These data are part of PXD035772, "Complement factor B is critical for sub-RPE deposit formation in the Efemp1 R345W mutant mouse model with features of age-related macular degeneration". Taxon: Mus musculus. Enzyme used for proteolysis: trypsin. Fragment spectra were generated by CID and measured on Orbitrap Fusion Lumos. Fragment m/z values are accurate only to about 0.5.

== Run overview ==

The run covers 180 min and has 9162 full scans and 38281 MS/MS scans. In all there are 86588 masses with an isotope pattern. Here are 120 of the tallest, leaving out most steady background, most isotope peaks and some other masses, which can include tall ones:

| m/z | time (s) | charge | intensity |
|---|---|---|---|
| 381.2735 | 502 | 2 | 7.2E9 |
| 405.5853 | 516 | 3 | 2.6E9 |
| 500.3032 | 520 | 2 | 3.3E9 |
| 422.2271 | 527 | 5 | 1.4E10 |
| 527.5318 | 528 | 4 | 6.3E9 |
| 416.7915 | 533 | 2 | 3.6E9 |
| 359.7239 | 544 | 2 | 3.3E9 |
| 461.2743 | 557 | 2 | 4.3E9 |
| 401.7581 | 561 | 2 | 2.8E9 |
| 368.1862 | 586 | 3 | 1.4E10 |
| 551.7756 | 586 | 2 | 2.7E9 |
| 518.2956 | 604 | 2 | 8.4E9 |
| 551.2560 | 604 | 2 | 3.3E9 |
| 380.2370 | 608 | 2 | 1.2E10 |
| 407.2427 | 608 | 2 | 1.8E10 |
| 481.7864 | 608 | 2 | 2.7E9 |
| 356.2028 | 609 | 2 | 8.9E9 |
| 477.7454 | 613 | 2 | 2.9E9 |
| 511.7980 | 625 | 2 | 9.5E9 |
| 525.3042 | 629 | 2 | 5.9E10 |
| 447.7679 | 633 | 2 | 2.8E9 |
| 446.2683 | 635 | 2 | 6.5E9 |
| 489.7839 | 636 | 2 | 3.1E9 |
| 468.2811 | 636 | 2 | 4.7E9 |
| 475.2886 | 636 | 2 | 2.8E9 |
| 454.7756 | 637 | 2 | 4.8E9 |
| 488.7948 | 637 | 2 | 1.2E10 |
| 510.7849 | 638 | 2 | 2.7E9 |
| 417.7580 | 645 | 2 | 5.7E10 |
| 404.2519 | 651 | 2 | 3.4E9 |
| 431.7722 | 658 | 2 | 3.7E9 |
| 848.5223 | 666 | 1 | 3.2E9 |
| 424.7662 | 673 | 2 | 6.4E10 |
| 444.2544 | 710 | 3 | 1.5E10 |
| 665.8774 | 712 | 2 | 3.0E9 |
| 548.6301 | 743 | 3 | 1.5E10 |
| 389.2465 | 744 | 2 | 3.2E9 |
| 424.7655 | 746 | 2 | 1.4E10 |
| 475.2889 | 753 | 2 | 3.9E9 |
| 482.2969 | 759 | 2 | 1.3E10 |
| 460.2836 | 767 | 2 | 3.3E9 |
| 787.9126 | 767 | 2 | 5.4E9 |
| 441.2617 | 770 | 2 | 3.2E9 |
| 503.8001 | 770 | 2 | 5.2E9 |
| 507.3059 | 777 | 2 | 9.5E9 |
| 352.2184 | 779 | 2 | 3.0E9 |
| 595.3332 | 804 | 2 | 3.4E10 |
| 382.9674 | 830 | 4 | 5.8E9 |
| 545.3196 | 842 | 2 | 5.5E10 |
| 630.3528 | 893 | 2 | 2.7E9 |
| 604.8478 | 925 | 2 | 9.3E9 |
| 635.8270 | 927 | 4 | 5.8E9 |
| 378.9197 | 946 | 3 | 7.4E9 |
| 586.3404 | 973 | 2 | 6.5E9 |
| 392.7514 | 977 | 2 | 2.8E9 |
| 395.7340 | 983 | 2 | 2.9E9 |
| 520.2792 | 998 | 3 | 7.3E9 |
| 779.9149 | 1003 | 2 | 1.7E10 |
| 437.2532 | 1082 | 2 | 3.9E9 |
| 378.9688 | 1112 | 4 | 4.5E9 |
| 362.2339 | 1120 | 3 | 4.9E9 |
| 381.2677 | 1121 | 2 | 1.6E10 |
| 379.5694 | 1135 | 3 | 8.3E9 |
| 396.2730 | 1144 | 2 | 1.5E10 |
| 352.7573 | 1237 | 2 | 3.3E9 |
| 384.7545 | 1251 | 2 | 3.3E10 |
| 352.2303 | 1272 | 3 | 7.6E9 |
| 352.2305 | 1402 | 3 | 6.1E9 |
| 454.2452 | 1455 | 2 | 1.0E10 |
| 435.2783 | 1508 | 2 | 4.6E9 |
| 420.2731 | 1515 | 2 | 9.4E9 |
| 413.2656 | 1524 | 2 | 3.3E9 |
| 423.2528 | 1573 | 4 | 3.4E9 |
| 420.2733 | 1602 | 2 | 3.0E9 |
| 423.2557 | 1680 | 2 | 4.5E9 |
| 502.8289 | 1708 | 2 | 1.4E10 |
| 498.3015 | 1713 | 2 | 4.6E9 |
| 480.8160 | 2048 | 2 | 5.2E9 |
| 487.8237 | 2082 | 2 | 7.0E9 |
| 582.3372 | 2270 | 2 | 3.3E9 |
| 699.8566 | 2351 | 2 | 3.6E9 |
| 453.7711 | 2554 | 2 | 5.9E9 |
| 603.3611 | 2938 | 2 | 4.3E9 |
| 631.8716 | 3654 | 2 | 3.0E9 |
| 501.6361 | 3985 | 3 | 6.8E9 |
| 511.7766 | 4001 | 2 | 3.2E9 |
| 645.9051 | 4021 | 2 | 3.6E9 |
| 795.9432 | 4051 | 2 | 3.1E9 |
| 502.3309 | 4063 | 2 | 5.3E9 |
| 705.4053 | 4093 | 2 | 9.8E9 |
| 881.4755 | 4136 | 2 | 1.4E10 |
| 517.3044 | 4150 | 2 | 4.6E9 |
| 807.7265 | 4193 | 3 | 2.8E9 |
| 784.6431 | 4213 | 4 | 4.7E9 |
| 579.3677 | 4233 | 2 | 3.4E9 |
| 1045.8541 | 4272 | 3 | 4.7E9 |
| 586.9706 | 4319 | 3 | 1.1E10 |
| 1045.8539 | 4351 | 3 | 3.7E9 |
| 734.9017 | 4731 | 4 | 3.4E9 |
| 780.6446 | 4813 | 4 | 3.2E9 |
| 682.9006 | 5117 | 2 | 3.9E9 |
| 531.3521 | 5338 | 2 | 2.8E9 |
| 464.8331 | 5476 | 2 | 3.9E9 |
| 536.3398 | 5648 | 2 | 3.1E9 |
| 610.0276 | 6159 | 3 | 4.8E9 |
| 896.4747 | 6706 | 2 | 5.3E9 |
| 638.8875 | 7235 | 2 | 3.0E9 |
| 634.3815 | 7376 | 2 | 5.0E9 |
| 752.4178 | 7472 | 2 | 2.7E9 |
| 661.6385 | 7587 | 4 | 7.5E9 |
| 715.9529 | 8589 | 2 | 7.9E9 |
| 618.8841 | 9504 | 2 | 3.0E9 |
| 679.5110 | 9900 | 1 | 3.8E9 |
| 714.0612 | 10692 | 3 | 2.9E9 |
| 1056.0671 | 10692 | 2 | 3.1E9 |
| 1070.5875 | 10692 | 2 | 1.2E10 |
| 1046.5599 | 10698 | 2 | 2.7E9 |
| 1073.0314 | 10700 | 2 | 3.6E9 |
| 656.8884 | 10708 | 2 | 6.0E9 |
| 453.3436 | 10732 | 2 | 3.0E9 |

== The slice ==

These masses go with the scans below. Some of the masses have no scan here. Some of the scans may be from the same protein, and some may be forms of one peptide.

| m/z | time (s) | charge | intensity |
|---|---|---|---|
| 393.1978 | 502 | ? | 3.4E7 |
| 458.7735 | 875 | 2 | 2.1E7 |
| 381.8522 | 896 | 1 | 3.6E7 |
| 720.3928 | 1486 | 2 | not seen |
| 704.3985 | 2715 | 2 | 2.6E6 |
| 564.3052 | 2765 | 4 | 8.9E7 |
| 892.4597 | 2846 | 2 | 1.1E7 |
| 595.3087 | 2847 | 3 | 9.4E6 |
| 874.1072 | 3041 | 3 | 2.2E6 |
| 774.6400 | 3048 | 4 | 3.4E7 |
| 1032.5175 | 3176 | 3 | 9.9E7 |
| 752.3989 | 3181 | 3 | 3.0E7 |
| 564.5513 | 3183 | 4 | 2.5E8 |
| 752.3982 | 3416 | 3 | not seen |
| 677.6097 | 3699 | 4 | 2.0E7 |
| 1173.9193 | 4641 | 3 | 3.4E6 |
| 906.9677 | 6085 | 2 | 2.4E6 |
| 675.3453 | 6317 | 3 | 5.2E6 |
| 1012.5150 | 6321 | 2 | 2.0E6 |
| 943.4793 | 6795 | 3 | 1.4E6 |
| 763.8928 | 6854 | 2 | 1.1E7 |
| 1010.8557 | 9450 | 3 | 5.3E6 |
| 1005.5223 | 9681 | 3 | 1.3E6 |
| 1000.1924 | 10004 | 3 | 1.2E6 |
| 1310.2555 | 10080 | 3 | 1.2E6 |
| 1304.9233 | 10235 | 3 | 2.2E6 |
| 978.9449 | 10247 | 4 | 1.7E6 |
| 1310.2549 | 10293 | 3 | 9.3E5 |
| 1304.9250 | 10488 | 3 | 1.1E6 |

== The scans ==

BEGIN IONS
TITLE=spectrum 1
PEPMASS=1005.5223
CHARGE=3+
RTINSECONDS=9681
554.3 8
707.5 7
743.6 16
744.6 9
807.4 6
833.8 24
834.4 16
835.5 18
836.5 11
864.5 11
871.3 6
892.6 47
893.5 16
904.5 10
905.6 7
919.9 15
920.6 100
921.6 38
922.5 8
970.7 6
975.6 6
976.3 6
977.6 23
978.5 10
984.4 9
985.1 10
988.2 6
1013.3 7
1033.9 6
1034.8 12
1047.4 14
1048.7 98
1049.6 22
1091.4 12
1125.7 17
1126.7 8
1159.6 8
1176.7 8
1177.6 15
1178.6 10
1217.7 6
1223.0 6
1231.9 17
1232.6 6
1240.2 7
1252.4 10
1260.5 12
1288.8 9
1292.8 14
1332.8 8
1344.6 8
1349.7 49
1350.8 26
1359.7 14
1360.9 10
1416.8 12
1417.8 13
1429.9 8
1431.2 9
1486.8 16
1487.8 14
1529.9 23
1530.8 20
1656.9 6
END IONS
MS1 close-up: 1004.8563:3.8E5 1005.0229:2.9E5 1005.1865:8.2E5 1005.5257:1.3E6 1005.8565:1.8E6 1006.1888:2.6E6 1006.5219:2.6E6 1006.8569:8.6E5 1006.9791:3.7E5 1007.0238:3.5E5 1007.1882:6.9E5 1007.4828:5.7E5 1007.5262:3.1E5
Candidate peptides: no reliable match

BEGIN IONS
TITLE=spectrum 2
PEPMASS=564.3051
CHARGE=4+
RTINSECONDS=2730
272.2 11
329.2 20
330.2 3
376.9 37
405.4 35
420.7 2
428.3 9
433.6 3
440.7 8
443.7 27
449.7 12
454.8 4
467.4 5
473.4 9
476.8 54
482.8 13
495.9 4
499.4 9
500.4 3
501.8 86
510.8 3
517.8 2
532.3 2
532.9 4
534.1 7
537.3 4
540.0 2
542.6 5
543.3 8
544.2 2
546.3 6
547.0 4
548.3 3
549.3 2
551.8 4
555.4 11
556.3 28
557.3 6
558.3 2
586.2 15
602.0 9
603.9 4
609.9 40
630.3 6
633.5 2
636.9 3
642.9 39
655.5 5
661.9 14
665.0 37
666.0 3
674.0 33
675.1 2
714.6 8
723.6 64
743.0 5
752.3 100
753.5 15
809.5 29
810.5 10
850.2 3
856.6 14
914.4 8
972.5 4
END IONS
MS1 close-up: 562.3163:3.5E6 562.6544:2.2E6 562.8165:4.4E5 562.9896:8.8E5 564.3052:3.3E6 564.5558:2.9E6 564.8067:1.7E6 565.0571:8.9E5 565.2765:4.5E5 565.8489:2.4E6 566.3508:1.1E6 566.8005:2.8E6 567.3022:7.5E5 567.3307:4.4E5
Candidate peptides:
1) (+229.16)-HGNRGEPGPAGSVGPVGAVGPR (0.99)
Protein: Collagen alpha-2(I) chain (Col1a2, Q01149)
Assignments: b14+++ (501.8); b13++ (723.6); b18+++ (609.9); b19+++ (642.9); b12-H2O++ (665.0); y9++ (405.4); b12++ (674.0); y9 (809.5); y6 (556.3); y3 (329.2); b17+++ (586.2); b20+++ (661.9); b13+++ (482.8); b12+++ (449.7); y2 (272.2); y9 13C (810.5); b10++ or y14-H2O++ (602.0); y4 (428.3); y5 (499.4); b6++ (440.7); y6 13C (557.3); y7 (655.5); y10++ (454.8); y5 13C (500.4)

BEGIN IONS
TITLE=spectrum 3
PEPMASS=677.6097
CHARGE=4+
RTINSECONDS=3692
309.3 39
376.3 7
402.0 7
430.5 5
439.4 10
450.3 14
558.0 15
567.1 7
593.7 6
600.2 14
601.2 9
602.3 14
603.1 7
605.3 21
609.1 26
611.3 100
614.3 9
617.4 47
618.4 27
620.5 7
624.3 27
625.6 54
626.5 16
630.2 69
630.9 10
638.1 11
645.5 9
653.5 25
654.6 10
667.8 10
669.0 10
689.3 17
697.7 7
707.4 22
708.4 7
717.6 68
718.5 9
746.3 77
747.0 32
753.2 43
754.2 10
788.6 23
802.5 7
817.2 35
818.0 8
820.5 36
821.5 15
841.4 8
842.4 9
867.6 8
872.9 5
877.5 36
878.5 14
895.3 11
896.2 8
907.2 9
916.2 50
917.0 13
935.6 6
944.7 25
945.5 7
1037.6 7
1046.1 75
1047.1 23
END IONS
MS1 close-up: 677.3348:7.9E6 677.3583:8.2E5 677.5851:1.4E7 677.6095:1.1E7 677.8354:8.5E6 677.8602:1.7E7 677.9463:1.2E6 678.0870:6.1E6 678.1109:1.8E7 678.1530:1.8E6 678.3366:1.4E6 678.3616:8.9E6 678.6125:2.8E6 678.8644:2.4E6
Candidate peptides:
1) (+229.16)-GYP(+15.99)GSIGPTGAAGAPGPHGSVGP(+15.99)AGK(+229.16) (0.70)
2) other (0.30)
Protein: Collagen alpha-2(I) chain (Col1a2, Q01149), if the peptide is right
Assignments: y19+++ (611.3); b22++ (1046.1); y20+++ (630.2); y14++ (717.6); y19++ (916.2); y4 (617.4); y15++ (753.2); y4++ (309.3); b7 (877.5); b6 (820.5); y17++ (817.2); y12++ (653.5); y20++ (944.7); y16++ (788.6); b5 (707.4); b5-H2O or y13++ (689.3); b6 13C (821.5); b7 13C (878.5); b2 (450.3); b4-H2O or b11++ (602.3); y18++ (867.6); b4 (620.5); y1 (376.3); b5 13C (708.4); b6-H2O (802.5); y20-H2O++ (935.6)

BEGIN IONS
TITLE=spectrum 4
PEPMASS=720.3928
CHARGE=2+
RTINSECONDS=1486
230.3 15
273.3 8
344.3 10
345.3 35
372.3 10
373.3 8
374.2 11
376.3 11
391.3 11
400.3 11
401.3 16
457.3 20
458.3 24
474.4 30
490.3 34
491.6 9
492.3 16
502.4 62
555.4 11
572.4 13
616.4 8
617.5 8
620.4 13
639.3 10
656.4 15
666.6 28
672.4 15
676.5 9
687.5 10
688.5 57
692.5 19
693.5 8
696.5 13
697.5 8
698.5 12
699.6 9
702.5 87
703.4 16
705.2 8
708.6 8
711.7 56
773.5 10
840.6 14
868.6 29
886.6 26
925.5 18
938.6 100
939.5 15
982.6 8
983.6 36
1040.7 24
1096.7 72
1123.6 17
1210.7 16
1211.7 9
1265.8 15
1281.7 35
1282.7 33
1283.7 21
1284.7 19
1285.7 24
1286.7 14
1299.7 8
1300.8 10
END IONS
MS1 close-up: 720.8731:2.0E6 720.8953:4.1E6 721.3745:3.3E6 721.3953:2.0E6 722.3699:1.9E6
Candidate peptides:
1) (+229.16)-SGQP(+15.99)GPVGP(+15.99)AGVR (0.50)
2) (+229.16)-SGQPGP(+15.99)VGP(+15.99)AGVR (0.10)
3) other (0.40)
Protein: Collagen alpha-2(I) chain (Col1a2, Q01149), if the peptide is right
Assignments for the leading candidate: y10 (938.6); b3 (502.4); p-H2O++ (711.7); a3 (474.4); b7 (868.6); b8 (925.5); y12 (1123.6); b12 (1265.8); b5 (672.4); y10 13C (939.5); y6 (572.4); b2 (374.2); y6-NH3 (555.4)

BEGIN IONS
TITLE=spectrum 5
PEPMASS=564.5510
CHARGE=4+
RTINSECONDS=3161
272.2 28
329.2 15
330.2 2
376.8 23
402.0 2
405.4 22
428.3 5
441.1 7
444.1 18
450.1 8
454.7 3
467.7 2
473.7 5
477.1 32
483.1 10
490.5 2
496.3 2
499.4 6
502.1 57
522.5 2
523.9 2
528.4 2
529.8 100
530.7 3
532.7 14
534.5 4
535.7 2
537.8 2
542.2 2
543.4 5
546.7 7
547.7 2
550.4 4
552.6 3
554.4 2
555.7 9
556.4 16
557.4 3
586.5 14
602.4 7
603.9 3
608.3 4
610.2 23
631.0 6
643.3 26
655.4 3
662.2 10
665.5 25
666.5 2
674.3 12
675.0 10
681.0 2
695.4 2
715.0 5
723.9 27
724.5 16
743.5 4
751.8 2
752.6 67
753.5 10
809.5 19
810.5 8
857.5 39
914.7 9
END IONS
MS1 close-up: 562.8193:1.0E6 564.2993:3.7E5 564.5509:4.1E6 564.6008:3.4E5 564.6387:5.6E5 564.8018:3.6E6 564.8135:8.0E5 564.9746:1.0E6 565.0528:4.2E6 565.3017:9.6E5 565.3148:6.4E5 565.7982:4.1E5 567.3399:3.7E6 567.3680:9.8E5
Relative to scan 2, the neutral mass is about 0.98 Da heavier. The peaks in common include scan 2's y2, y3, y4, y5, y6, y7, y9 and y9++.
Candidate peptides:
1) (+229.16)-HGN(+0.98)RGEPGPAGSVGPVGAVGPR (0.90)
Protein: Collagen alpha-2(I) chain (Col1a2, Q01149)
Assignments: b14+++ (502.1); y2 (272.2); b13++ (723.9); b19+++ (643.3); b12-H2O++ (665.5); b5++ or y8++ (376.8); y9++ (405.4); y9 (809.5); y6 (556.4); y3 (329.2); b17+++ (586.5); b12++ (674.3); b20+++ (662.2); b13+++ (483.1); b18++ (914.7); b12+++ (450.1); y9 13C (810.5); y5 (499.4); y4 (428.3); y6 13C (557.4); y7 (655.4); b4 (695.4)

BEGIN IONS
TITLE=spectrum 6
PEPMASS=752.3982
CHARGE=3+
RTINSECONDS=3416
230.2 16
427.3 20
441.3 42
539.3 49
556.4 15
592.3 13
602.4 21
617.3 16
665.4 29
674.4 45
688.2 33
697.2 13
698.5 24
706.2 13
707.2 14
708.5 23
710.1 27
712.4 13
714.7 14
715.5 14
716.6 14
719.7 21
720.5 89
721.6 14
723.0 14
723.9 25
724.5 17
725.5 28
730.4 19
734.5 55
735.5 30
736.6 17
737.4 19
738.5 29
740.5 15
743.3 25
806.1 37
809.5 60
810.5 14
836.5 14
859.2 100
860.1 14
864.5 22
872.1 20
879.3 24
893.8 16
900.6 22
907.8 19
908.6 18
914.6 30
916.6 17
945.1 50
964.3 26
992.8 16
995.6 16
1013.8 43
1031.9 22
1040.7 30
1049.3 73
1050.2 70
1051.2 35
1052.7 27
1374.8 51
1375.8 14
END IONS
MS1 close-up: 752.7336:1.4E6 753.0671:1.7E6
The same neutral mass as scan 5, at another charge, but 4 min later. Recurring here: that scan's b12++, b13++, b18++, y6 and y9.
Candidate peptides:
1) (+229.16)-HGN(+0.98)RGEPGPAGSVGPVGAVGPR (0.95)
Protein: Collagen alpha-2(I) chain (Col1a2, Q01149)
Assignments: y19++ (859.2); y9 (809.5); y8-H2O or b5-H2O (734.5); y16 (1374.8); y21++ (945.1); b3 (539.3); b12++ (674.4); b6++ (441.3); y16++ (688.2); b18++ (914.6); b12-H2O++ (665.4); y12 (1052.7); b19++ (964.3); b13++ (723.9); b17++ (879.3); b6-NH3 (864.5); y20++ (916.6); b20++ (992.8); y11 (995.6); y6 (556.4); y9 13C (810.5); y16 13C (1375.8)

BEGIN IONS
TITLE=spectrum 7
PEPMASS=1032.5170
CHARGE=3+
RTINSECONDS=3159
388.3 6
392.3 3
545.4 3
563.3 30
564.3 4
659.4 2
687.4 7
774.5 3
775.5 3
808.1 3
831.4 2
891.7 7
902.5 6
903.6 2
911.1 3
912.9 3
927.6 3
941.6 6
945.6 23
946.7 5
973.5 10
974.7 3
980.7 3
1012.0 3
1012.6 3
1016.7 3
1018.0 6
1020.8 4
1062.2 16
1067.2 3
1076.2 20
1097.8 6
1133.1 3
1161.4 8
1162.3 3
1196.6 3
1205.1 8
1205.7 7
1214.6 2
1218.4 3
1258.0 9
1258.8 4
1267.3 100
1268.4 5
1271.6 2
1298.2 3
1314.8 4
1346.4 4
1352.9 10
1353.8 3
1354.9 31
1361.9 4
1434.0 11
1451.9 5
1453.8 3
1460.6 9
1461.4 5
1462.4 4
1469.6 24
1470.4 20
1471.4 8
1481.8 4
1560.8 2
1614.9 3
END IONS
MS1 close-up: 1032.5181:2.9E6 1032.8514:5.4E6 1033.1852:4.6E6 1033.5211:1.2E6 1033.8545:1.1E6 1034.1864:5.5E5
Candidate peptides: none found

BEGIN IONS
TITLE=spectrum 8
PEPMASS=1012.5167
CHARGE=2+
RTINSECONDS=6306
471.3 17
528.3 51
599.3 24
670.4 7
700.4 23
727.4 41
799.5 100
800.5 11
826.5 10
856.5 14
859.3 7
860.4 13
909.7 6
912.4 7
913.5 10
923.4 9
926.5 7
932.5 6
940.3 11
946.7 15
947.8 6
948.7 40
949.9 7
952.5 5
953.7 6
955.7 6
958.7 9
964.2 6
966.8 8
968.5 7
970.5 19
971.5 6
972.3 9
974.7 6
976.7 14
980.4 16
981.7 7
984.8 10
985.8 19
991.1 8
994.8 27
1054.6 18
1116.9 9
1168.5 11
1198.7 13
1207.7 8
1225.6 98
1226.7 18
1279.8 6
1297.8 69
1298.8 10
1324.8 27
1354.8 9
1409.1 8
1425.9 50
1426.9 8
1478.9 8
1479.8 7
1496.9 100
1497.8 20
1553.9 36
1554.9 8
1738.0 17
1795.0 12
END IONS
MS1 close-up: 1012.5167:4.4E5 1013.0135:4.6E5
Candidate peptides:
1) (+229.16)-GENGIVGPTGSVGAAGPSGPN (0.99)
Protein: Collagen alpha-2(I) chain (Col1a2, Q01149)
Assignments: b6 (799.5); b15 (1496.9); y15 (1225.6); b12 (1297.8); y6 (528.3); b14 (1425.9); y9 (727.4); b16 (1553.9); y16 (1324.8); y7 (599.3); b5 (700.4); b15 13C (1497.8); y12 (970.5); y15 13C (1226.7); b9 (1054.6); y5 (471.3); b18 or y20 (1738.0); b7 (856.5); b11 (1198.7); b19 (1795.0); y14 (1168.5); b6 13C (800.5); y10 (826.5); y11 (913.5); b12 13C (1298.8); b13 (1354.8); y15-H2O (1207.7); b15-H2O (1478.9); b16 13C (1554.9); b14 13C (1426.9); y8 (670.4); b12-H2O (1279.8); b8 (953.7); y12 13C (971.5); y12-H2O (952.5)

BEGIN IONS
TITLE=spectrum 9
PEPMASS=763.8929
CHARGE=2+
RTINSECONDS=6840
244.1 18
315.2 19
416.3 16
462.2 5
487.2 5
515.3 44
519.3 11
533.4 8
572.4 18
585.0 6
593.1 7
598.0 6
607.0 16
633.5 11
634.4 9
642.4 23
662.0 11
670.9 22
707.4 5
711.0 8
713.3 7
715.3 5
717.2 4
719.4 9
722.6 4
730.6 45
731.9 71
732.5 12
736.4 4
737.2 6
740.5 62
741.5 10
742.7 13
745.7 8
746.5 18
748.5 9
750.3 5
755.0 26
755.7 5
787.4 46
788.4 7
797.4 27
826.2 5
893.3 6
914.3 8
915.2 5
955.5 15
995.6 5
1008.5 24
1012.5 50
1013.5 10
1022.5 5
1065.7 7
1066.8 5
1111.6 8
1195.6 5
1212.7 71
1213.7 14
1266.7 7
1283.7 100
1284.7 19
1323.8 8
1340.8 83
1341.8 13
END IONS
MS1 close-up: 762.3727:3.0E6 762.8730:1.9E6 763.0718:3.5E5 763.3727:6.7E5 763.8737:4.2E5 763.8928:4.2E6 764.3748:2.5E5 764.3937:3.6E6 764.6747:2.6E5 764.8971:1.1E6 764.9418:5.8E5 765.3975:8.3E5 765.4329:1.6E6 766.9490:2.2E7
Candidate peptides:
1) (+229.16)-GEVGPAGPNGFAGPA (0.99)
Protein: Collagen alpha-2(I) chain (Col1a2, Q01149)
Assignments: b12 (1283.7); b13 (1340.8); b11 (1212.7); b6 (740.5); y12 (1012.5); y9 (787.4); y8 (730.6); b3 (515.3); b7 (797.4); p-H2O++ (755.0); b9 (1008.5); y4 (315.2); b12 13C (1284.7); y3 (244.1); b4 (572.4); b2 (416.3); y11 (955.5); b11 13C (1213.7); b13 13C (1341.8); y6 (519.3); y7 (633.5); y12 13C (1013.5); b6 13C (741.5); y13 (1111.6); b13-NH3 (1323.8); b10 (1065.7); y9 13C (788.4); y8-NH3 (713.3); b12-NH3 (1266.7); a3 (487.2); b11-NH3 (1195.6); y12-NH3 (995.6); b10 13C (1066.8); y5 (462.2); b6-H2O (722.6)

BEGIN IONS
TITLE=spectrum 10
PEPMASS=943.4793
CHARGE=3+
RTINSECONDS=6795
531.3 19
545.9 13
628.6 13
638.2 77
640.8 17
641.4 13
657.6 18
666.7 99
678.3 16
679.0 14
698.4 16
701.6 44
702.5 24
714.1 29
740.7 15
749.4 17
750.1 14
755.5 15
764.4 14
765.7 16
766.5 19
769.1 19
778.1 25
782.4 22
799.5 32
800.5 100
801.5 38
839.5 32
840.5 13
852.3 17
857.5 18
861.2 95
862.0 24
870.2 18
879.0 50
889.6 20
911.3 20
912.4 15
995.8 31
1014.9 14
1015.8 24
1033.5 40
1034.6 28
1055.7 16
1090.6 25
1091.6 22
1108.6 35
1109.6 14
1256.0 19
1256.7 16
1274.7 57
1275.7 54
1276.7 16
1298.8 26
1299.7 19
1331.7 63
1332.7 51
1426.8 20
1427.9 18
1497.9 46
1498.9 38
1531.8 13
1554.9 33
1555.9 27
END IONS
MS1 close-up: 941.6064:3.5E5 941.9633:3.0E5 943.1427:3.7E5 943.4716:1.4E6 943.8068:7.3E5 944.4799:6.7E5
Candidate peptides:
1) (+229.16)-GENGIVGPTGSVGAAGPSGPNGPPGPVGSR (0.50)
2) other (0.50)
Protein: Collagen alpha-2(I) chain (Col1a2, Q01149), if the peptide is right
Assignments: y15++ (666.7); b6 (799.5); y24++ (1015.8); b6-NH3 (782.4); y8 or y18++ (766.5); b27++ (1256.0); y8-NH3 or b15++ (749.4); y18 (1531.8)

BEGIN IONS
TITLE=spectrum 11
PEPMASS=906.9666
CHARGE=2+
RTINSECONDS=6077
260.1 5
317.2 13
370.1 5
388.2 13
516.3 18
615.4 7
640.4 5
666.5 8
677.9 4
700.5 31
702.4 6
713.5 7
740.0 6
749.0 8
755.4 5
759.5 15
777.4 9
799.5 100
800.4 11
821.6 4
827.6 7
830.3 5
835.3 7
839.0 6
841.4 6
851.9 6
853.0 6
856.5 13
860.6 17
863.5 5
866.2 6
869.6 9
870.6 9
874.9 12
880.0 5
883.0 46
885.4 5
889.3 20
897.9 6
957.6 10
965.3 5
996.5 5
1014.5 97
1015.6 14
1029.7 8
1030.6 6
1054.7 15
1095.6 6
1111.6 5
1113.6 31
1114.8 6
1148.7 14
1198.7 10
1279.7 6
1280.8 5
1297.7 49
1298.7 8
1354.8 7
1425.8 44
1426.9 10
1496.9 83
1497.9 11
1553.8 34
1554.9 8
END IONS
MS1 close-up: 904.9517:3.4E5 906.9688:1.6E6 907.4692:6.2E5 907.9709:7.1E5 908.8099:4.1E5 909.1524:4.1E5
Against scan 8, the neutral mass is about 211.10 Da lighter. The peaks in common include that scan's b7, b9, b11, b12, b13, b14, b15 and b16. Moved by the same mass: scan 8's y5 to 260.1 (y3 here), y6 to 317.2 (y4 here), y7 to 388.2 (y5 here), y9 to 516.3 (y7 here), y10 to 615.4 (y8 here).
Candidate peptides:
1) (+229.16)-GENGIVGPTGSVGAAGPSG (0.99)
Protein: Collagen alpha-2(I) chain (Col1a2, Q01149)
Assignments: b6 (799.5); y13 (1014.5); b15 (1496.9); b12 (1297.7); b14 (1425.8); b16 (1553.8); b5 (700.5); y14 (1113.6); y7 (516.3); y11 (860.6); y10 (759.5); b9 (1054.7); y13 13C (1015.6); b7 (856.5); y5 (388.2); y4 (317.2); b6 13C (800.4); b15 13C (1497.9); b11 (1198.7); y12 (957.6); b14 13C (1426.9); b16 13C (1554.9); b12 13C (1298.7); y8 (615.4); b13 (1354.8); y9 (702.4); y14 13C (1114.8); y14-H2O (1095.6); b12-H2O (1279.7); b10 (1111.6); y3 (260.1); y13-H2O (996.5)

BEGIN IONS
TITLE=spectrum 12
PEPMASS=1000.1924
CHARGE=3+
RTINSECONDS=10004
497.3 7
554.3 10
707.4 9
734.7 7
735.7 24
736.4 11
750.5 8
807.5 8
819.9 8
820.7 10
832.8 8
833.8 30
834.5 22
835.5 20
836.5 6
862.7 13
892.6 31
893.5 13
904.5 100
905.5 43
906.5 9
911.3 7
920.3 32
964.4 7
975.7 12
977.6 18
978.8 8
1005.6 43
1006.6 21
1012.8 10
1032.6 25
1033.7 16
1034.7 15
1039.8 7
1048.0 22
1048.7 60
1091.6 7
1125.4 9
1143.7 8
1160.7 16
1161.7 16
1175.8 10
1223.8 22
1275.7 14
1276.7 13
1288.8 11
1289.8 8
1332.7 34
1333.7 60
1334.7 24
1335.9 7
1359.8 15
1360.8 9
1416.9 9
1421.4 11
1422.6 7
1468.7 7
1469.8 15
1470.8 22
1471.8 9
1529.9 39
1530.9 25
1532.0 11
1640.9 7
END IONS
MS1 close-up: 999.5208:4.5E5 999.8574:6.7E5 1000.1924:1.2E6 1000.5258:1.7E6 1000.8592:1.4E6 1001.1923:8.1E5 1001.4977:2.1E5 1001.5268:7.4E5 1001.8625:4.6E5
Candidate peptides:
1) (+229.16)-GYSGLQGLP(+15.99)GLAGLHGDQGAPGPVGPAGPR (0.75)
2) other (0.25)
Protein: Collagen alpha-2(I) chain (Col1a2, Q01149), if the peptide is right
Assignments: y10 (904.5); y10 13C (905.5); b8 (1005.6); b14 (1529.9); y15 (1332.7); b17++ (920.3); b7 (892.6); b15++ (833.8); y12 (1032.6); b14 13C (1530.9); y16++ (735.7); b20++ (1048.0); b8 13C (1006.6); a8 (977.6); y12 13C (1033.7); y13 (1160.7); b12 (1359.8); y16 (1469.8); b16++ (862.7); b7 13C (893.5); y11 (975.7); b11 (1288.8); y18++ (820.7); b10 (1175.8); b19++ (1012.8); y6 (554.3); b13 (1416.9); b22++ (1125.4); b5 (707.4); b12 13C (1360.8); y9 (807.5); b11 13C (1289.8); y13-NH3 (1143.7); y8 (750.5); y5 (497.3)

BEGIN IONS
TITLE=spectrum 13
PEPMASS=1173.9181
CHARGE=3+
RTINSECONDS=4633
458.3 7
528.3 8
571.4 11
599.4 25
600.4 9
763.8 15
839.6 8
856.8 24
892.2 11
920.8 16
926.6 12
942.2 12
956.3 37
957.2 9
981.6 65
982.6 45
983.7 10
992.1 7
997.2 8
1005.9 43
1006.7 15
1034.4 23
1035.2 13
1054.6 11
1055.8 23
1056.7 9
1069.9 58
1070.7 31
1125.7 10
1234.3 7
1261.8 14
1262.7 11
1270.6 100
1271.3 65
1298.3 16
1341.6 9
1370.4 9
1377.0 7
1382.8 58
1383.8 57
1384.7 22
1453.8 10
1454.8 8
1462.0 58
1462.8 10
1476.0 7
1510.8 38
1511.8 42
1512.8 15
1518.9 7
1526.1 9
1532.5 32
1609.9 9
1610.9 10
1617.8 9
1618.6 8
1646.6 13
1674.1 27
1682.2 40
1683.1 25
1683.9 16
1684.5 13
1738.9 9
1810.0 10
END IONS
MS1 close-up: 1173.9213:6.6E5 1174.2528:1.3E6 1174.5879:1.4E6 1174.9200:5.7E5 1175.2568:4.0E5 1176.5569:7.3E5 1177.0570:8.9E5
Candidate peptides:
1) (+229.16)-GPSGAP(+15.99)GP(+15.99)DGNK(+229.16)GEAGAVGAP(+15.99)GSAGASGPGGLPGER (0.45)
2) (+229.16)-GPSGAP(+15.99)GP(+15.99)DGNK(+229.16)GEAGAVGAPGSAGASGP(+15.99)GGLPGER (0.05)
3) other (0.50)
Protein: Collagen alpha-2(I) chain (Col1a2, Q01149), if the peptide is right
Assignments for the leading candidate: b20++ (1069.9); y16 (1382.8); y16 13C (1383.8); b18++ (1005.9); y18 13C (1511.8); y18 (1510.8); b17++ (956.3); b5 (599.4); b14++ (856.8); b19++ (1034.4); b16++ (920.8); b12++ (763.8); y10 (926.6); y12 or b10 (1054.6); y5 (571.4); b15++ (892.2); y19 13C (1610.9); y17 (1453.8); y13 (1125.7); y19 (1609.9); b27++ (1341.6); b5 13C (600.4); y9 (839.6); b4 (528.3); y17 13C (1454.8); y4 (458.3)

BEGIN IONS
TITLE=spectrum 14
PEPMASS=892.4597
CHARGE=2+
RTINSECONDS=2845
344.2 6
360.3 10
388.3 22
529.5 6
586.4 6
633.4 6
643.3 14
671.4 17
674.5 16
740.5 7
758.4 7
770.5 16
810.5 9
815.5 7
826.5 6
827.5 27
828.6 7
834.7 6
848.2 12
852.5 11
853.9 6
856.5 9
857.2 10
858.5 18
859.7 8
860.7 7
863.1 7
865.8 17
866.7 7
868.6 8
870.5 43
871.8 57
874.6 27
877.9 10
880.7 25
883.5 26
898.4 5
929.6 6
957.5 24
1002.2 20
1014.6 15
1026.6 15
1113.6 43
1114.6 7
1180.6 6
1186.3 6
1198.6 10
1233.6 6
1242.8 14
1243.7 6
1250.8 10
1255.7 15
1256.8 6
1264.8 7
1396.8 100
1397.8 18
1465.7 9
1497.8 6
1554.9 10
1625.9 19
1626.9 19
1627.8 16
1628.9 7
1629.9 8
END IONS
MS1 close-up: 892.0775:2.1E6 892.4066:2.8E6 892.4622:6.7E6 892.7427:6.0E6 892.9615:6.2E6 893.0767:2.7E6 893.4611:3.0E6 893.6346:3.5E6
Candidate peptides:
1) (+229.16)-GTPGESGAAGPSGPIGSR (0.99)
Protein: Collagen alpha-2(I) chain (Col1a2, Q01149)
Assignments: y16 (1396.8); y13 (1113.6); y9 (827.5); p-H2O++ (883.5); b9 (957.5); b2 (388.3); a8 (858.5); y16 13C (1397.8); b5 (671.4); y8 (770.5); b10 (1014.6); y12 (1026.6); b13 (1255.7); a5 (643.3); y14 (1242.8); a2 (360.3); b12 (1198.6); b15 (1465.7); y9-NH3 (810.5); b8-H2O (868.6); y13 13C (1114.6); y9 13C (828.6); b7 (815.5); b6 (758.4); y14 13C (1243.7); y5 (529.5); a9 (929.6); y6 (586.4); b12-H2O (1180.6); y17 (1497.8); b13 13C (1256.8); y10 (898.4)

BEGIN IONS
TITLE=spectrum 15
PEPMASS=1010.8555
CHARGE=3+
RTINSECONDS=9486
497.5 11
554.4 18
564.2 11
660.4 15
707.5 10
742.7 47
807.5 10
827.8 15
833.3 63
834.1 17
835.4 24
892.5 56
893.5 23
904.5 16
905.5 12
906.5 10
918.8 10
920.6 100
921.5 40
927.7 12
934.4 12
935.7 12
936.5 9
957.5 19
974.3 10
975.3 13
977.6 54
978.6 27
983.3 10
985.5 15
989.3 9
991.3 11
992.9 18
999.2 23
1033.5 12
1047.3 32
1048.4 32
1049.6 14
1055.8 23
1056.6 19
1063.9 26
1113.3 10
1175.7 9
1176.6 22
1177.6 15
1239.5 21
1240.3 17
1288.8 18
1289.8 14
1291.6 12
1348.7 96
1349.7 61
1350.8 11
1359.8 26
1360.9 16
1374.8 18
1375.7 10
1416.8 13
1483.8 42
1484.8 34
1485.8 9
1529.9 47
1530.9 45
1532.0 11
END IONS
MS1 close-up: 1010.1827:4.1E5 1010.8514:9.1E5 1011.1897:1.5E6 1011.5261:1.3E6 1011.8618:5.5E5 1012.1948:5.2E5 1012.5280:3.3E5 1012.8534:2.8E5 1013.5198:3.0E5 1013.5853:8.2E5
Candidate peptides: unidentified

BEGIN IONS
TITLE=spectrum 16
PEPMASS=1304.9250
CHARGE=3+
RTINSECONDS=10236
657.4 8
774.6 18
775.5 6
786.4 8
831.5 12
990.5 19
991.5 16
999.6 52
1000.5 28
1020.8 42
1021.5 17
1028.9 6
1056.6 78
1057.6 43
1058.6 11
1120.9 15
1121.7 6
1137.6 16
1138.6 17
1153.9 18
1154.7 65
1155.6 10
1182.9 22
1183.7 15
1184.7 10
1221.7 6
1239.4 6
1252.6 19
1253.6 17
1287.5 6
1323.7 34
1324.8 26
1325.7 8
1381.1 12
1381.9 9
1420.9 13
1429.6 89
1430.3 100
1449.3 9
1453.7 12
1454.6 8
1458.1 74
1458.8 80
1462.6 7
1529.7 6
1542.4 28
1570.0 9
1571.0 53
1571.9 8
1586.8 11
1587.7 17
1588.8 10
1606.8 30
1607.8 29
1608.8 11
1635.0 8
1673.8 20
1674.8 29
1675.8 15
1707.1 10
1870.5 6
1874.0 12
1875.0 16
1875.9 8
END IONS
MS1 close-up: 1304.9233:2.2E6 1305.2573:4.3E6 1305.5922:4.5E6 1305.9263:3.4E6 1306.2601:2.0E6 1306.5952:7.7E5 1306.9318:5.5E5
Candidate peptides:
1) (+229.16)-GSQGSQGPAGP(+15.99)P(+15.99)GPP(+15.99)GPP(+15.99)GPP(+15.99)GVSGGGYDFGFEGDFYR (0.20)
2) (+229.16)-GSQGSQGPAGPP(+15.99)GP(+15.99)P(+15.99)GPP(+15.99)GPP(+15.99)GVSGGGYDFGFEGDFYR (0.10)
3) other (0.70)
Protein: Collagen alpha-2(I) chain (Col1a2, Q01149), if the peptide is right
Assignments for the leading candidate: y28++ (1429.6); b10 (1056.6); y29++ (1458.1); b9 (999.6); b10 13C (1057.6); y19++ (1020.8); b16 (1606.8); b16 13C (1607.8); b9 13C (1000.5); y23++ (1182.9); y15 (1673.8); y8 (990.5); y10 (1252.6); b6 (774.6); y10 13C (1253.6); b19 13C (1875.0); y9 (1137.6); b23++ (1120.9); b19 (1874.0); b7 (831.5); y14 (1586.8); y6 (786.4); y5 (657.4); b30++ (1462.6); y13 (1529.7); y25++ (1287.5); y24++ (1239.4); b6 13C (775.5)

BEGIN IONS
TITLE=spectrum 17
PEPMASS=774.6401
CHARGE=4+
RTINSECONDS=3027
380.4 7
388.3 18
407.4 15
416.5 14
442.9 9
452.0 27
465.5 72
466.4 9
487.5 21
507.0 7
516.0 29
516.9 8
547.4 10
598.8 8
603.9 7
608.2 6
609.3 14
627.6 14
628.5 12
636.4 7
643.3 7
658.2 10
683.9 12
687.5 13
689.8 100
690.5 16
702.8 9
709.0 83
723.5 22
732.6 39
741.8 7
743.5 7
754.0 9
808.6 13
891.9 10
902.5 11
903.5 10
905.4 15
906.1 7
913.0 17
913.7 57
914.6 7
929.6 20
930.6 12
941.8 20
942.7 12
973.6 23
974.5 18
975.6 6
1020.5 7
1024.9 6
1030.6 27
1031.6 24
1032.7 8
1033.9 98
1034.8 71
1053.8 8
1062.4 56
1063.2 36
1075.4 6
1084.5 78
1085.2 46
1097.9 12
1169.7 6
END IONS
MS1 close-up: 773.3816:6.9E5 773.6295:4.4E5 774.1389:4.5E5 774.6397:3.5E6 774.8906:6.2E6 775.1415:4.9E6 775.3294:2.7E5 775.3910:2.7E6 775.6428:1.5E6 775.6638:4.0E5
Candidate peptides:
1) (+229.16)-GTP(+15.99)GESGAAGPSGPIGSRGP(+15.99)SGAP(+15.99)GPDGNK(+229.16) (0.20)
2) (+229.16)-GTP(+15.99)GESGAAGPSGP(+15.99)IGSRGPSGAP(+15.99)GPDGNK(+229.16) (0.15)
3) other (0.65)
Protein: Collagen alpha-2(I) chain (Col1a2, Q01149), if the peptide is right
Assignments for the leading candidate: y20+++ (689.8); y20++ (1033.9); b23++ (1084.5); y7++ (465.5); y21++ (1062.4); b10 (1030.6); b9 (973.6); y7 (929.6); y18++ (941.8); b2 (388.3); b9 13C (974.5); y17++ (913.0); y17+++ (609.3); b5 (687.5); y7 13C (930.6); y22++ (1097.9); b8 (902.5); y12++ (658.2); y3 (547.4); b18++ (891.9); y5++ (380.4)

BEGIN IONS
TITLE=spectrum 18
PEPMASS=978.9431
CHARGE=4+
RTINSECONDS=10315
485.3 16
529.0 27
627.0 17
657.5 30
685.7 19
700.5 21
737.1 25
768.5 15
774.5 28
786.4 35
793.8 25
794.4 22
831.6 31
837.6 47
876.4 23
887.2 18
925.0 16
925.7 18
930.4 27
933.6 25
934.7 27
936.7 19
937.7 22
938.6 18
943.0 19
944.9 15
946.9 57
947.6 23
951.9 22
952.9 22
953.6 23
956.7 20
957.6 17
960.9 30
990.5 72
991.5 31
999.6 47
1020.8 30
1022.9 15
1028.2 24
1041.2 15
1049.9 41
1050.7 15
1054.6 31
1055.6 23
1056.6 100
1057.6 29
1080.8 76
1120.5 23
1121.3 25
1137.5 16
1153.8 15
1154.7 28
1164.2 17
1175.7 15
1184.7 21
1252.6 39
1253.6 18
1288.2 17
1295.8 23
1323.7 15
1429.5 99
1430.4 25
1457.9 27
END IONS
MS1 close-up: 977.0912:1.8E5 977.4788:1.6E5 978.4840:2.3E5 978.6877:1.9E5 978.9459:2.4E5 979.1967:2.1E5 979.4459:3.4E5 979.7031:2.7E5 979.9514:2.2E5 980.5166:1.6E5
Candidate peptides:
1) (+229.16)-GSQGSQGPAGPP(+15.99)GP(+15.99)P(+15.99)GPP(+15.99)GPP(+15.99)GVSGGGYDFGFEGDFYR (0.10)
2) (+229.16)-GSQGSQGPAGPP(+15.99)GPP(+15.99)GP(+15.99)P(+15.99)GPP(+15.99)GVSGGGYDFGFEGDFYR (0.10)
3) (+229.16)-GSQGSQGPAGPP(+15.99)GPP(+15.99)GPP(+15.99)GP(+15.99)P(+15.99)GVSGGGYDFGFEGDFYR (0.05)
4) (+229.16)-GSQGSQGPAGP(+15.99)P(+15.99)GPP(+15.99)GPP(+15.99)GPP(+15.99)GVSGGGYDFGFEGDFYR (0.05)
5) other (0.70)
Protein: Collagen alpha-2(I) chain (Col1a2, Q01149), if the peptide is right
Assignments for the leading candidate: b10 (1056.6); y28++ (1429.5); y8 (990.5); y15++ (837.6); b9 (999.6); y10 (1252.6); y6 (786.4); y8 13C (991.5); b7 (831.6); y5 (657.5); y19++ (1020.8); b10 13C (1057.6); b6 (774.5); y29++ (1457.9); y7 (933.6); y12++ (737.1); y25++ or a13 (1295.8); y9-NH3 or b23++ (1120.5); b19++ (937.7); y10 13C (1253.6); y16++ (887.2); y10++ (627.0); b24++ (1164.2); y9 (1137.5); y3 (485.3); b13 (1323.7)

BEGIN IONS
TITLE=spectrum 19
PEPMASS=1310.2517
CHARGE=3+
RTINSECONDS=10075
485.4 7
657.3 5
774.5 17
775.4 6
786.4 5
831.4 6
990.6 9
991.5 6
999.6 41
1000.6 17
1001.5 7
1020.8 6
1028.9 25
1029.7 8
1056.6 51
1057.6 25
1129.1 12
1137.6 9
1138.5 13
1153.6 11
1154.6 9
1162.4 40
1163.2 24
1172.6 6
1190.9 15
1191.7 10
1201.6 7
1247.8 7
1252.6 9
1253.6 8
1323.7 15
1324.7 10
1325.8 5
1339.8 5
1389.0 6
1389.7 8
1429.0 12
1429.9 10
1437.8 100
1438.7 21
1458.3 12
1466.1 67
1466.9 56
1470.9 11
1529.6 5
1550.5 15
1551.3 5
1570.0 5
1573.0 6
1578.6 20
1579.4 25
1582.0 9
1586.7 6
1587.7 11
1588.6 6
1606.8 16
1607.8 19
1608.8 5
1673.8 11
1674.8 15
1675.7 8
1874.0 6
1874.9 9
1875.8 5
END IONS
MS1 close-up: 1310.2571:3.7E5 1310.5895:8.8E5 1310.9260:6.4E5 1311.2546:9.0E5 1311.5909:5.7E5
Candidate peptides:
1) (+229.16)-GSQGSQGPAGPP(+15.99)GP(+15.99)P(+15.99)GPP(+15.99)GP(+15.99)P(+15.99)GVSGGGYDFGFEGDFYR (0.20)
2) (+229.16)-GSQGSQGPAGP(+15.99)P(+15.99)GPP(+15.99)GPP(+15.99)GP(+15.99)P(+15.99)GVSGGGYDFGFEGDFYR (0.05)
3) (+229.16)-GSQGSQGPAGPP(+15.99)GP(+15.99)P(+15.99)GP(+15.99)P(+15.99)GPP(+15.99)GVSGGGYDFGFEGDFYR (0.05)
4) other (0.70)
Protein: Collagen alpha-2(I) chain (Col1a2, Q01149), if the peptide is right
Assignments for the leading candidate: y29++ (1466.1); b10 (1056.6); b9 (999.6); y22++ (1162.4); b10 13C (1057.6); y19++ (1028.9); y32++ (1578.6); b16 13C (1607.8); b9 13C (1000.6); b6 (774.5); b16 (1606.8); y23++ (1190.9); b13 (1323.7); b11 (1153.6); y15 (1673.8); b13 13C (1324.7); y9 (1137.6); y8 (990.6); y10 (1252.6); b11 13C (1154.6); y10 13C (1253.6); y14 (1586.7); b19 (1874.0); y8 13C (991.5); b7 (831.4); b6 13C (775.4); y6 (786.4); y5 (657.3); y13 (1529.6)

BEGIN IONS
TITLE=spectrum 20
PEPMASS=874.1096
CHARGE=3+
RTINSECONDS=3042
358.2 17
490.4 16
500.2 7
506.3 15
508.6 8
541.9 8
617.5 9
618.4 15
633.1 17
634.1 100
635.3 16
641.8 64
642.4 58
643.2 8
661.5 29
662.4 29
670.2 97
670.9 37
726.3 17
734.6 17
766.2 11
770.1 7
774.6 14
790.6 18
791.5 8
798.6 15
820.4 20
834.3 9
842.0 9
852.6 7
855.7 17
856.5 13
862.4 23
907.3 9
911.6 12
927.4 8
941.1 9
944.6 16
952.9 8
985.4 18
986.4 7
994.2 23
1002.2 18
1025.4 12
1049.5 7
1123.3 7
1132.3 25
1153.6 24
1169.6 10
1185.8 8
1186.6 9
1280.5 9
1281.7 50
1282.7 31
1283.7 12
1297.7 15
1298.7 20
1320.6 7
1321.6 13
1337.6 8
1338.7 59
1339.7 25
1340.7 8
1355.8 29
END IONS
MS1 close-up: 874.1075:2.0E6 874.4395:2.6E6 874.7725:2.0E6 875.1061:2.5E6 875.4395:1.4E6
Candidate peptides:
1) (+229.16)-GAP(+15.99)GPDGNNGAQGP(+15.99)P(+15.99)GPQGVQGGK(+229.16) (0.65)
2) other (0.35)
Protein: Collagen alpha-2(I) chain (Col1a2, Q01149), if the peptide is right
Assignments: b13++ or y12++ (670.2); b13 (1338.7); b12 (1281.7); y22++ (1132.3); b11 (1153.6); b20++ (1002.2); y16++ (855.7); b2 (358.2); b14++ (726.3); y13++ (734.6); y3 (490.4); y4 (618.4); y15++ (798.6); y6 (774.6); b8 (911.6); b9 (1025.4); y10 (1169.6); y18++ (941.1); b19++ (952.9); y14++ (770.1); b13-H2O (1320.6)

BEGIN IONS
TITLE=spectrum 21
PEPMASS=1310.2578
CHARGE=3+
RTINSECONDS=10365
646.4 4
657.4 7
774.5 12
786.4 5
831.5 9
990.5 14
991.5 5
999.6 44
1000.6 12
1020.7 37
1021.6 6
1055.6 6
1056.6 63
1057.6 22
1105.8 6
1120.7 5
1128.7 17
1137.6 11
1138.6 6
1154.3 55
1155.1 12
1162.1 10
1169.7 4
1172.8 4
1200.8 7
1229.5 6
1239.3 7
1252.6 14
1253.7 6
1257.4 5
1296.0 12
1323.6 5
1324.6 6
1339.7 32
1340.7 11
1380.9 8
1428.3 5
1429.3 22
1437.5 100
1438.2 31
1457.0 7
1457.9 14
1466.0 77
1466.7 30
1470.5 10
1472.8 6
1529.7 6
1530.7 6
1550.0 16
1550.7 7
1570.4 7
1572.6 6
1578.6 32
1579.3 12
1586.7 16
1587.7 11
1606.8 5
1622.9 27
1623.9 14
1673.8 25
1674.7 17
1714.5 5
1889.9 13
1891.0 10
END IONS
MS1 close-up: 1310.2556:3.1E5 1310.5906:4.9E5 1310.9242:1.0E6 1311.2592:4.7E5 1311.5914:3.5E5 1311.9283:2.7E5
Candidate peptides:
1) (+229.16)-GSQGSQGPAGP(+15.99)P(+15.99)GP(+15.99)P(+15.99)GPP(+15.99)GPP(+15.99)GVSGGGYDFGFEGDFYR (0.35)
2) (+229.16)-GSQGSQGPAGP(+15.99)P(+15.99)GPP(+15.99)GP(+15.99)P(+15.99)GPP(+15.99)GVSGGGYDFGFEGDFYR (0.20)
3) other (0.45)
Protein: Collagen alpha-2(I) chain (Col1a2, Q01149), if the peptide is right
Assignments for the leading candidate: y28++ (1437.5); y29++ (1466.0); b10 (1056.6); y22++ (1154.3); b9 (999.6); y19++ (1020.7); b13 (1339.7); y32++ (1578.6); b16 (1622.9); y15 (1673.8); b10 13C (1057.6); y15 13C (1674.7); b23++ (1128.7); y14 (1586.7); y31++ (1550.0); y8 (990.5); b16 13C (1623.9); y10 (1252.6); b19 (1889.9); b9 13C (1000.6); b6 (774.5); y25++ (1296.0); b13 13C (1340.7); y9 (1137.6); y14 13C (1587.7); b19 13C (1891.0); b30++ (1470.5); b7 (831.5); y27++ (1380.9); y5 (657.4); b25++ (1200.8); y24++ (1239.3); b32++ (1572.6); y12 (1472.8); y13 (1529.7); y21++ (1105.8); y10 13C (1253.7); y13 13C (1530.7); y9 13C (1138.6); y8 13C (991.5); y6 (786.4); y28-H2O++ (1428.3); b11 (1169.7); b5 (646.4)

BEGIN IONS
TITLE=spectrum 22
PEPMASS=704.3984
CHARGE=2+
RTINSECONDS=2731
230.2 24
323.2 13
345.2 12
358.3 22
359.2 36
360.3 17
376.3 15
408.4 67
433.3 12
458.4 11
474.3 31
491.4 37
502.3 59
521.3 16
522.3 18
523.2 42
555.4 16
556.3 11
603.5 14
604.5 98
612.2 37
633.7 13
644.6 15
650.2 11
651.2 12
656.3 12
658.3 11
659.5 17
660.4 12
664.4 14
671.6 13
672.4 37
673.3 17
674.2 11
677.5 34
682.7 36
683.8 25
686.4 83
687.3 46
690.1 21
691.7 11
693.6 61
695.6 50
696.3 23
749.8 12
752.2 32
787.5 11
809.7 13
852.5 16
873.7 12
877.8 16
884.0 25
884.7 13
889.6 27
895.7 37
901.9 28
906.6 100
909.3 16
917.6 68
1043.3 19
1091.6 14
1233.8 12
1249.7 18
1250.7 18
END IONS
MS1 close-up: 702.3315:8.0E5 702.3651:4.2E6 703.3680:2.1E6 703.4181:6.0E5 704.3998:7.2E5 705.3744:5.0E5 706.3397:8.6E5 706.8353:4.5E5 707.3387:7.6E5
Candidate peptides:
1) (+229.16)-SGQPGPVGPAGVR (0.99)
Protein: Collagen alpha-2(I) chain (Col1a2, Q01149)
Assignments: y10 (906.6); b3 (502.3); p-H2O++ (695.6); y8 (752.2); a3 (474.3); y10-NH3 (889.6); b8 (909.3); b7 (852.5); y12 (1091.6); y9 (809.7); b5 (656.3); b12 (1233.8)

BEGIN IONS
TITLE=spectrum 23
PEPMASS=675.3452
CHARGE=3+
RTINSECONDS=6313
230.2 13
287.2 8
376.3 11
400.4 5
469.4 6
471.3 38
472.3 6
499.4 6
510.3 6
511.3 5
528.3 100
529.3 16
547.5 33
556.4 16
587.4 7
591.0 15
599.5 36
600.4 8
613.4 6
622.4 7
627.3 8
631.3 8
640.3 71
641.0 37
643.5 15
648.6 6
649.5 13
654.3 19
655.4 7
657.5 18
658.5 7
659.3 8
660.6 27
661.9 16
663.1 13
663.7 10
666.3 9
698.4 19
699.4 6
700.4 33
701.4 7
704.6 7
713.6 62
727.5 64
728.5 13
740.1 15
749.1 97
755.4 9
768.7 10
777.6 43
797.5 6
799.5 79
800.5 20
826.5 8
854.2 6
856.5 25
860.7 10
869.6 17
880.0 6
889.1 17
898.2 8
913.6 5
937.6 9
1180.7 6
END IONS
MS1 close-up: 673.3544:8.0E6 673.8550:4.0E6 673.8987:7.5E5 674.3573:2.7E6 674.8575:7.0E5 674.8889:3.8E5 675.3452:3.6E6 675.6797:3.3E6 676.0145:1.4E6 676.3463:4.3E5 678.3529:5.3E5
Same neutral mass as scan 8, at another charge and at about the same time. Recurring here: scan 8's b6, b7, y5, y6, y7, y9, y10 and y11.
Candidate peptides:
1) (+229.16)-GENGIVGPTGSVGAAGPSGPN (0.99)
Protein: Collagen alpha-2(I) chain (Col1a2, Q01149)
Assignments: y6 (528.3); b15++ (749.1); b6 (799.5); y9 (727.5); b14++ (713.6); b16++ (777.6); y5 (471.3); y7 (599.5); b5 (700.4); b10-H2O++ (547.5); b7 (856.5); b6 13C (800.5); b19-H2O++ (889.1); b18++ (869.6); b10++ (556.4); y6 13C (529.3); b11-H2O++ (591.0); b15-H2O++ (740.1); b12++ (649.5); y9 13C (728.5); y2 (230.2); b16-H2O++ (768.7); b18-H2O++ or y20-H2O++ (860.7); b20-H2O++ (937.6); b19++ (898.2); y10 (826.5); y7 13C (600.4); b5 13C (701.4); b14-H2O++ (704.6); b4 (587.4); y5 13C (472.3); y6-H2O (510.3); b11-H2O (1180.7); y11 (913.6)

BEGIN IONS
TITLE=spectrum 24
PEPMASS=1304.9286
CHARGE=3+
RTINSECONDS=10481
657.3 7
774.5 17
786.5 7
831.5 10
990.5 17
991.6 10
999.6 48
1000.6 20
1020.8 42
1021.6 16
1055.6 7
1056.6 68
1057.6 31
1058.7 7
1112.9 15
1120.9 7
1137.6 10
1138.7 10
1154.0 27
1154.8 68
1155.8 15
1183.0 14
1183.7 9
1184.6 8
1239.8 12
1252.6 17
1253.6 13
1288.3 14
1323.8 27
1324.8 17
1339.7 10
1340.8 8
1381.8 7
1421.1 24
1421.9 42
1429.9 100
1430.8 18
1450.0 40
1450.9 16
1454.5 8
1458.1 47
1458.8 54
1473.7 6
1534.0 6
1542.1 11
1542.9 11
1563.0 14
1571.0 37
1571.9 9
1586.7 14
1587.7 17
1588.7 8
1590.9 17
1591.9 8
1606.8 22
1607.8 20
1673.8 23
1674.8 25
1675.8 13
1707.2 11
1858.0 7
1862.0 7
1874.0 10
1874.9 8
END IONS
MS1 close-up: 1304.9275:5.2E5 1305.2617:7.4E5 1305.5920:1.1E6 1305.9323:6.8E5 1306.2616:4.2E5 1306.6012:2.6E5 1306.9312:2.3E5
Candidate peptides: not identified

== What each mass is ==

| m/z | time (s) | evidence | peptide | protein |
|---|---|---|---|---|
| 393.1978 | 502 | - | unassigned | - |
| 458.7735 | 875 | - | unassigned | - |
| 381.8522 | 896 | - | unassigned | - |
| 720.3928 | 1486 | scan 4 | (+229.16)-SGQP(+15.99)GPVGP(+15.99)AGVR (uncertain) | Col1a2, if the peptide is right |
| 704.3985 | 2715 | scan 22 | (+229.16)-SGQPGPVGPAGVR | Col1a2 |
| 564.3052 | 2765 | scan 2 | (+229.16)-HGNRGEPGPAGSVGPVGAVGPR | Col1a2 |
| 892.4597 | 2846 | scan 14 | (+229.16)-GTPGESGAAGPSGPIGSR | Col1a2 |
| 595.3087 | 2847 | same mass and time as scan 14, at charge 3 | (+229.16)-GTPGESGAAGPSGPIGSR | Col1a2 |
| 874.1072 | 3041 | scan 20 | (+229.16)-GAP(+15.99)GPDGNNGAQGP(+15.99)P(+15.99)GPQGVQGGK(+229.16) (uncertain) | Col1a2, if the peptide is right |
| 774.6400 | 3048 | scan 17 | (+229.16)-GTP(+15.99)GESGAAGPSGPIGSRGP(+15.99)SGAP(+15.99)GPDGNK(+229.16) (only a guess) | Col1a2, if the peptide is right |
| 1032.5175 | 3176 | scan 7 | unassigned | - |
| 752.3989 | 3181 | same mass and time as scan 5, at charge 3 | (+229.16)-HGN(+0.98)RGEPGPAGSVGPVGAVGPR | Col1a2 |
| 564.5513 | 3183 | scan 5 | (+229.16)-HGN(+0.98)RGEPGPAGSVGPVGAVGPR | Col1a2 |
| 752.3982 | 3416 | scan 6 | (+229.16)-HGN(+0.98)RGEPGPAGSVGPVGAVGPR | Col1a2 |
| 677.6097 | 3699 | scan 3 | (+229.16)-GYP(+15.99)GSIGPTGAAGAPGPHGSVGP(+15.99)AGK(+229.16) (uncertain) | Col1a2, if the peptide is right |
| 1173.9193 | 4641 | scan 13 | (+229.16)-GPSGAP(+15.99)GP(+15.99)DGNK(+229.16)GEAGAVGAP(+15.99)GSAGASGPGGLPGER (only a guess) | Col1a2, if the peptide is right |
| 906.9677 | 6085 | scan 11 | (+229.16)-GENGIVGPTGSVGAAGPSG | Col1a2 |
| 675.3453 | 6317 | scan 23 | (+229.16)-GENGIVGPTGSVGAAGPSGPN | Col1a2 |
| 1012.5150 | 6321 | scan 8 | (+229.16)-GENGIVGPTGSVGAAGPSGPN | Col1a2 |
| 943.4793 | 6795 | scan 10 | (+229.16)-GENGIVGPTGSVGAAGPSGPNGPPGPVGSR (uncertain) | Col1a2, if the peptide is right |
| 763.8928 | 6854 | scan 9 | (+229.16)-GEVGPAGPNGFAGPA | Col1a2 |
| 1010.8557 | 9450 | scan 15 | unassigned | - |
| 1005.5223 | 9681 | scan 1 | unassigned | - |
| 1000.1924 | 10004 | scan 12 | (+229.16)-GYSGLQGLP(+15.99)GLAGLHGDQGAPGPVGPAGPR (uncertain) | Col1a2, if the peptide is right |
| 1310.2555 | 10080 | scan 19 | (+229.16)-GSQGSQGPAGPP(+15.99)GP(+15.99)P(+15.99)GPP(+15.99)GP(+15.99)P(+15.99)GVSGGGYDFGFEGDFYR (only a guess) | Col1a2, if the peptide is right |
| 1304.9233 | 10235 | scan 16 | (+229.16)-GSQGSQGPAGP(+15.99)P(+15.99)GPP(+15.99)GPP(+15.99)GPP(+15.99)GVSGGGYDFGFEGDFYR (only a guess) | Col1a2, if the peptide is right |
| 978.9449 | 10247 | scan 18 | (+229.16)-GSQGSQGPAGPP(+15.99)GP(+15.99)P(+15.99)GPP(+15.99)GPP(+15.99)GVSGGGYDFGFEGDFYR (only a guess) | Col1a2, if the peptide is right |
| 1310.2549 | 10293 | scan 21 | (+229.16)-GSQGSQGPAGP(+15.99)P(+15.99)GP(+15.99)P(+15.99)GPP(+15.99)GPP(+15.99)GVSGGGYDFGFEGDFYR (only a guess) | Col1a2, if the peptide is right |
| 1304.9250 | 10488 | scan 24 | unassigned | - |

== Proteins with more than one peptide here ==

- Scans 2, 5, 6, 8, 9, 11, 14, 22 and 23: 6 peptides of Collagen alpha-2(I) chain (Col1a2, Q01149). These scans cover residues 598-615, 721-735, 754-774, 981-1002 and 1074-1086 of its 1372 residues. Scans 3, 4, 10, 12, 13, 16, 17, 18, 19, 20 and 21 may belong here too.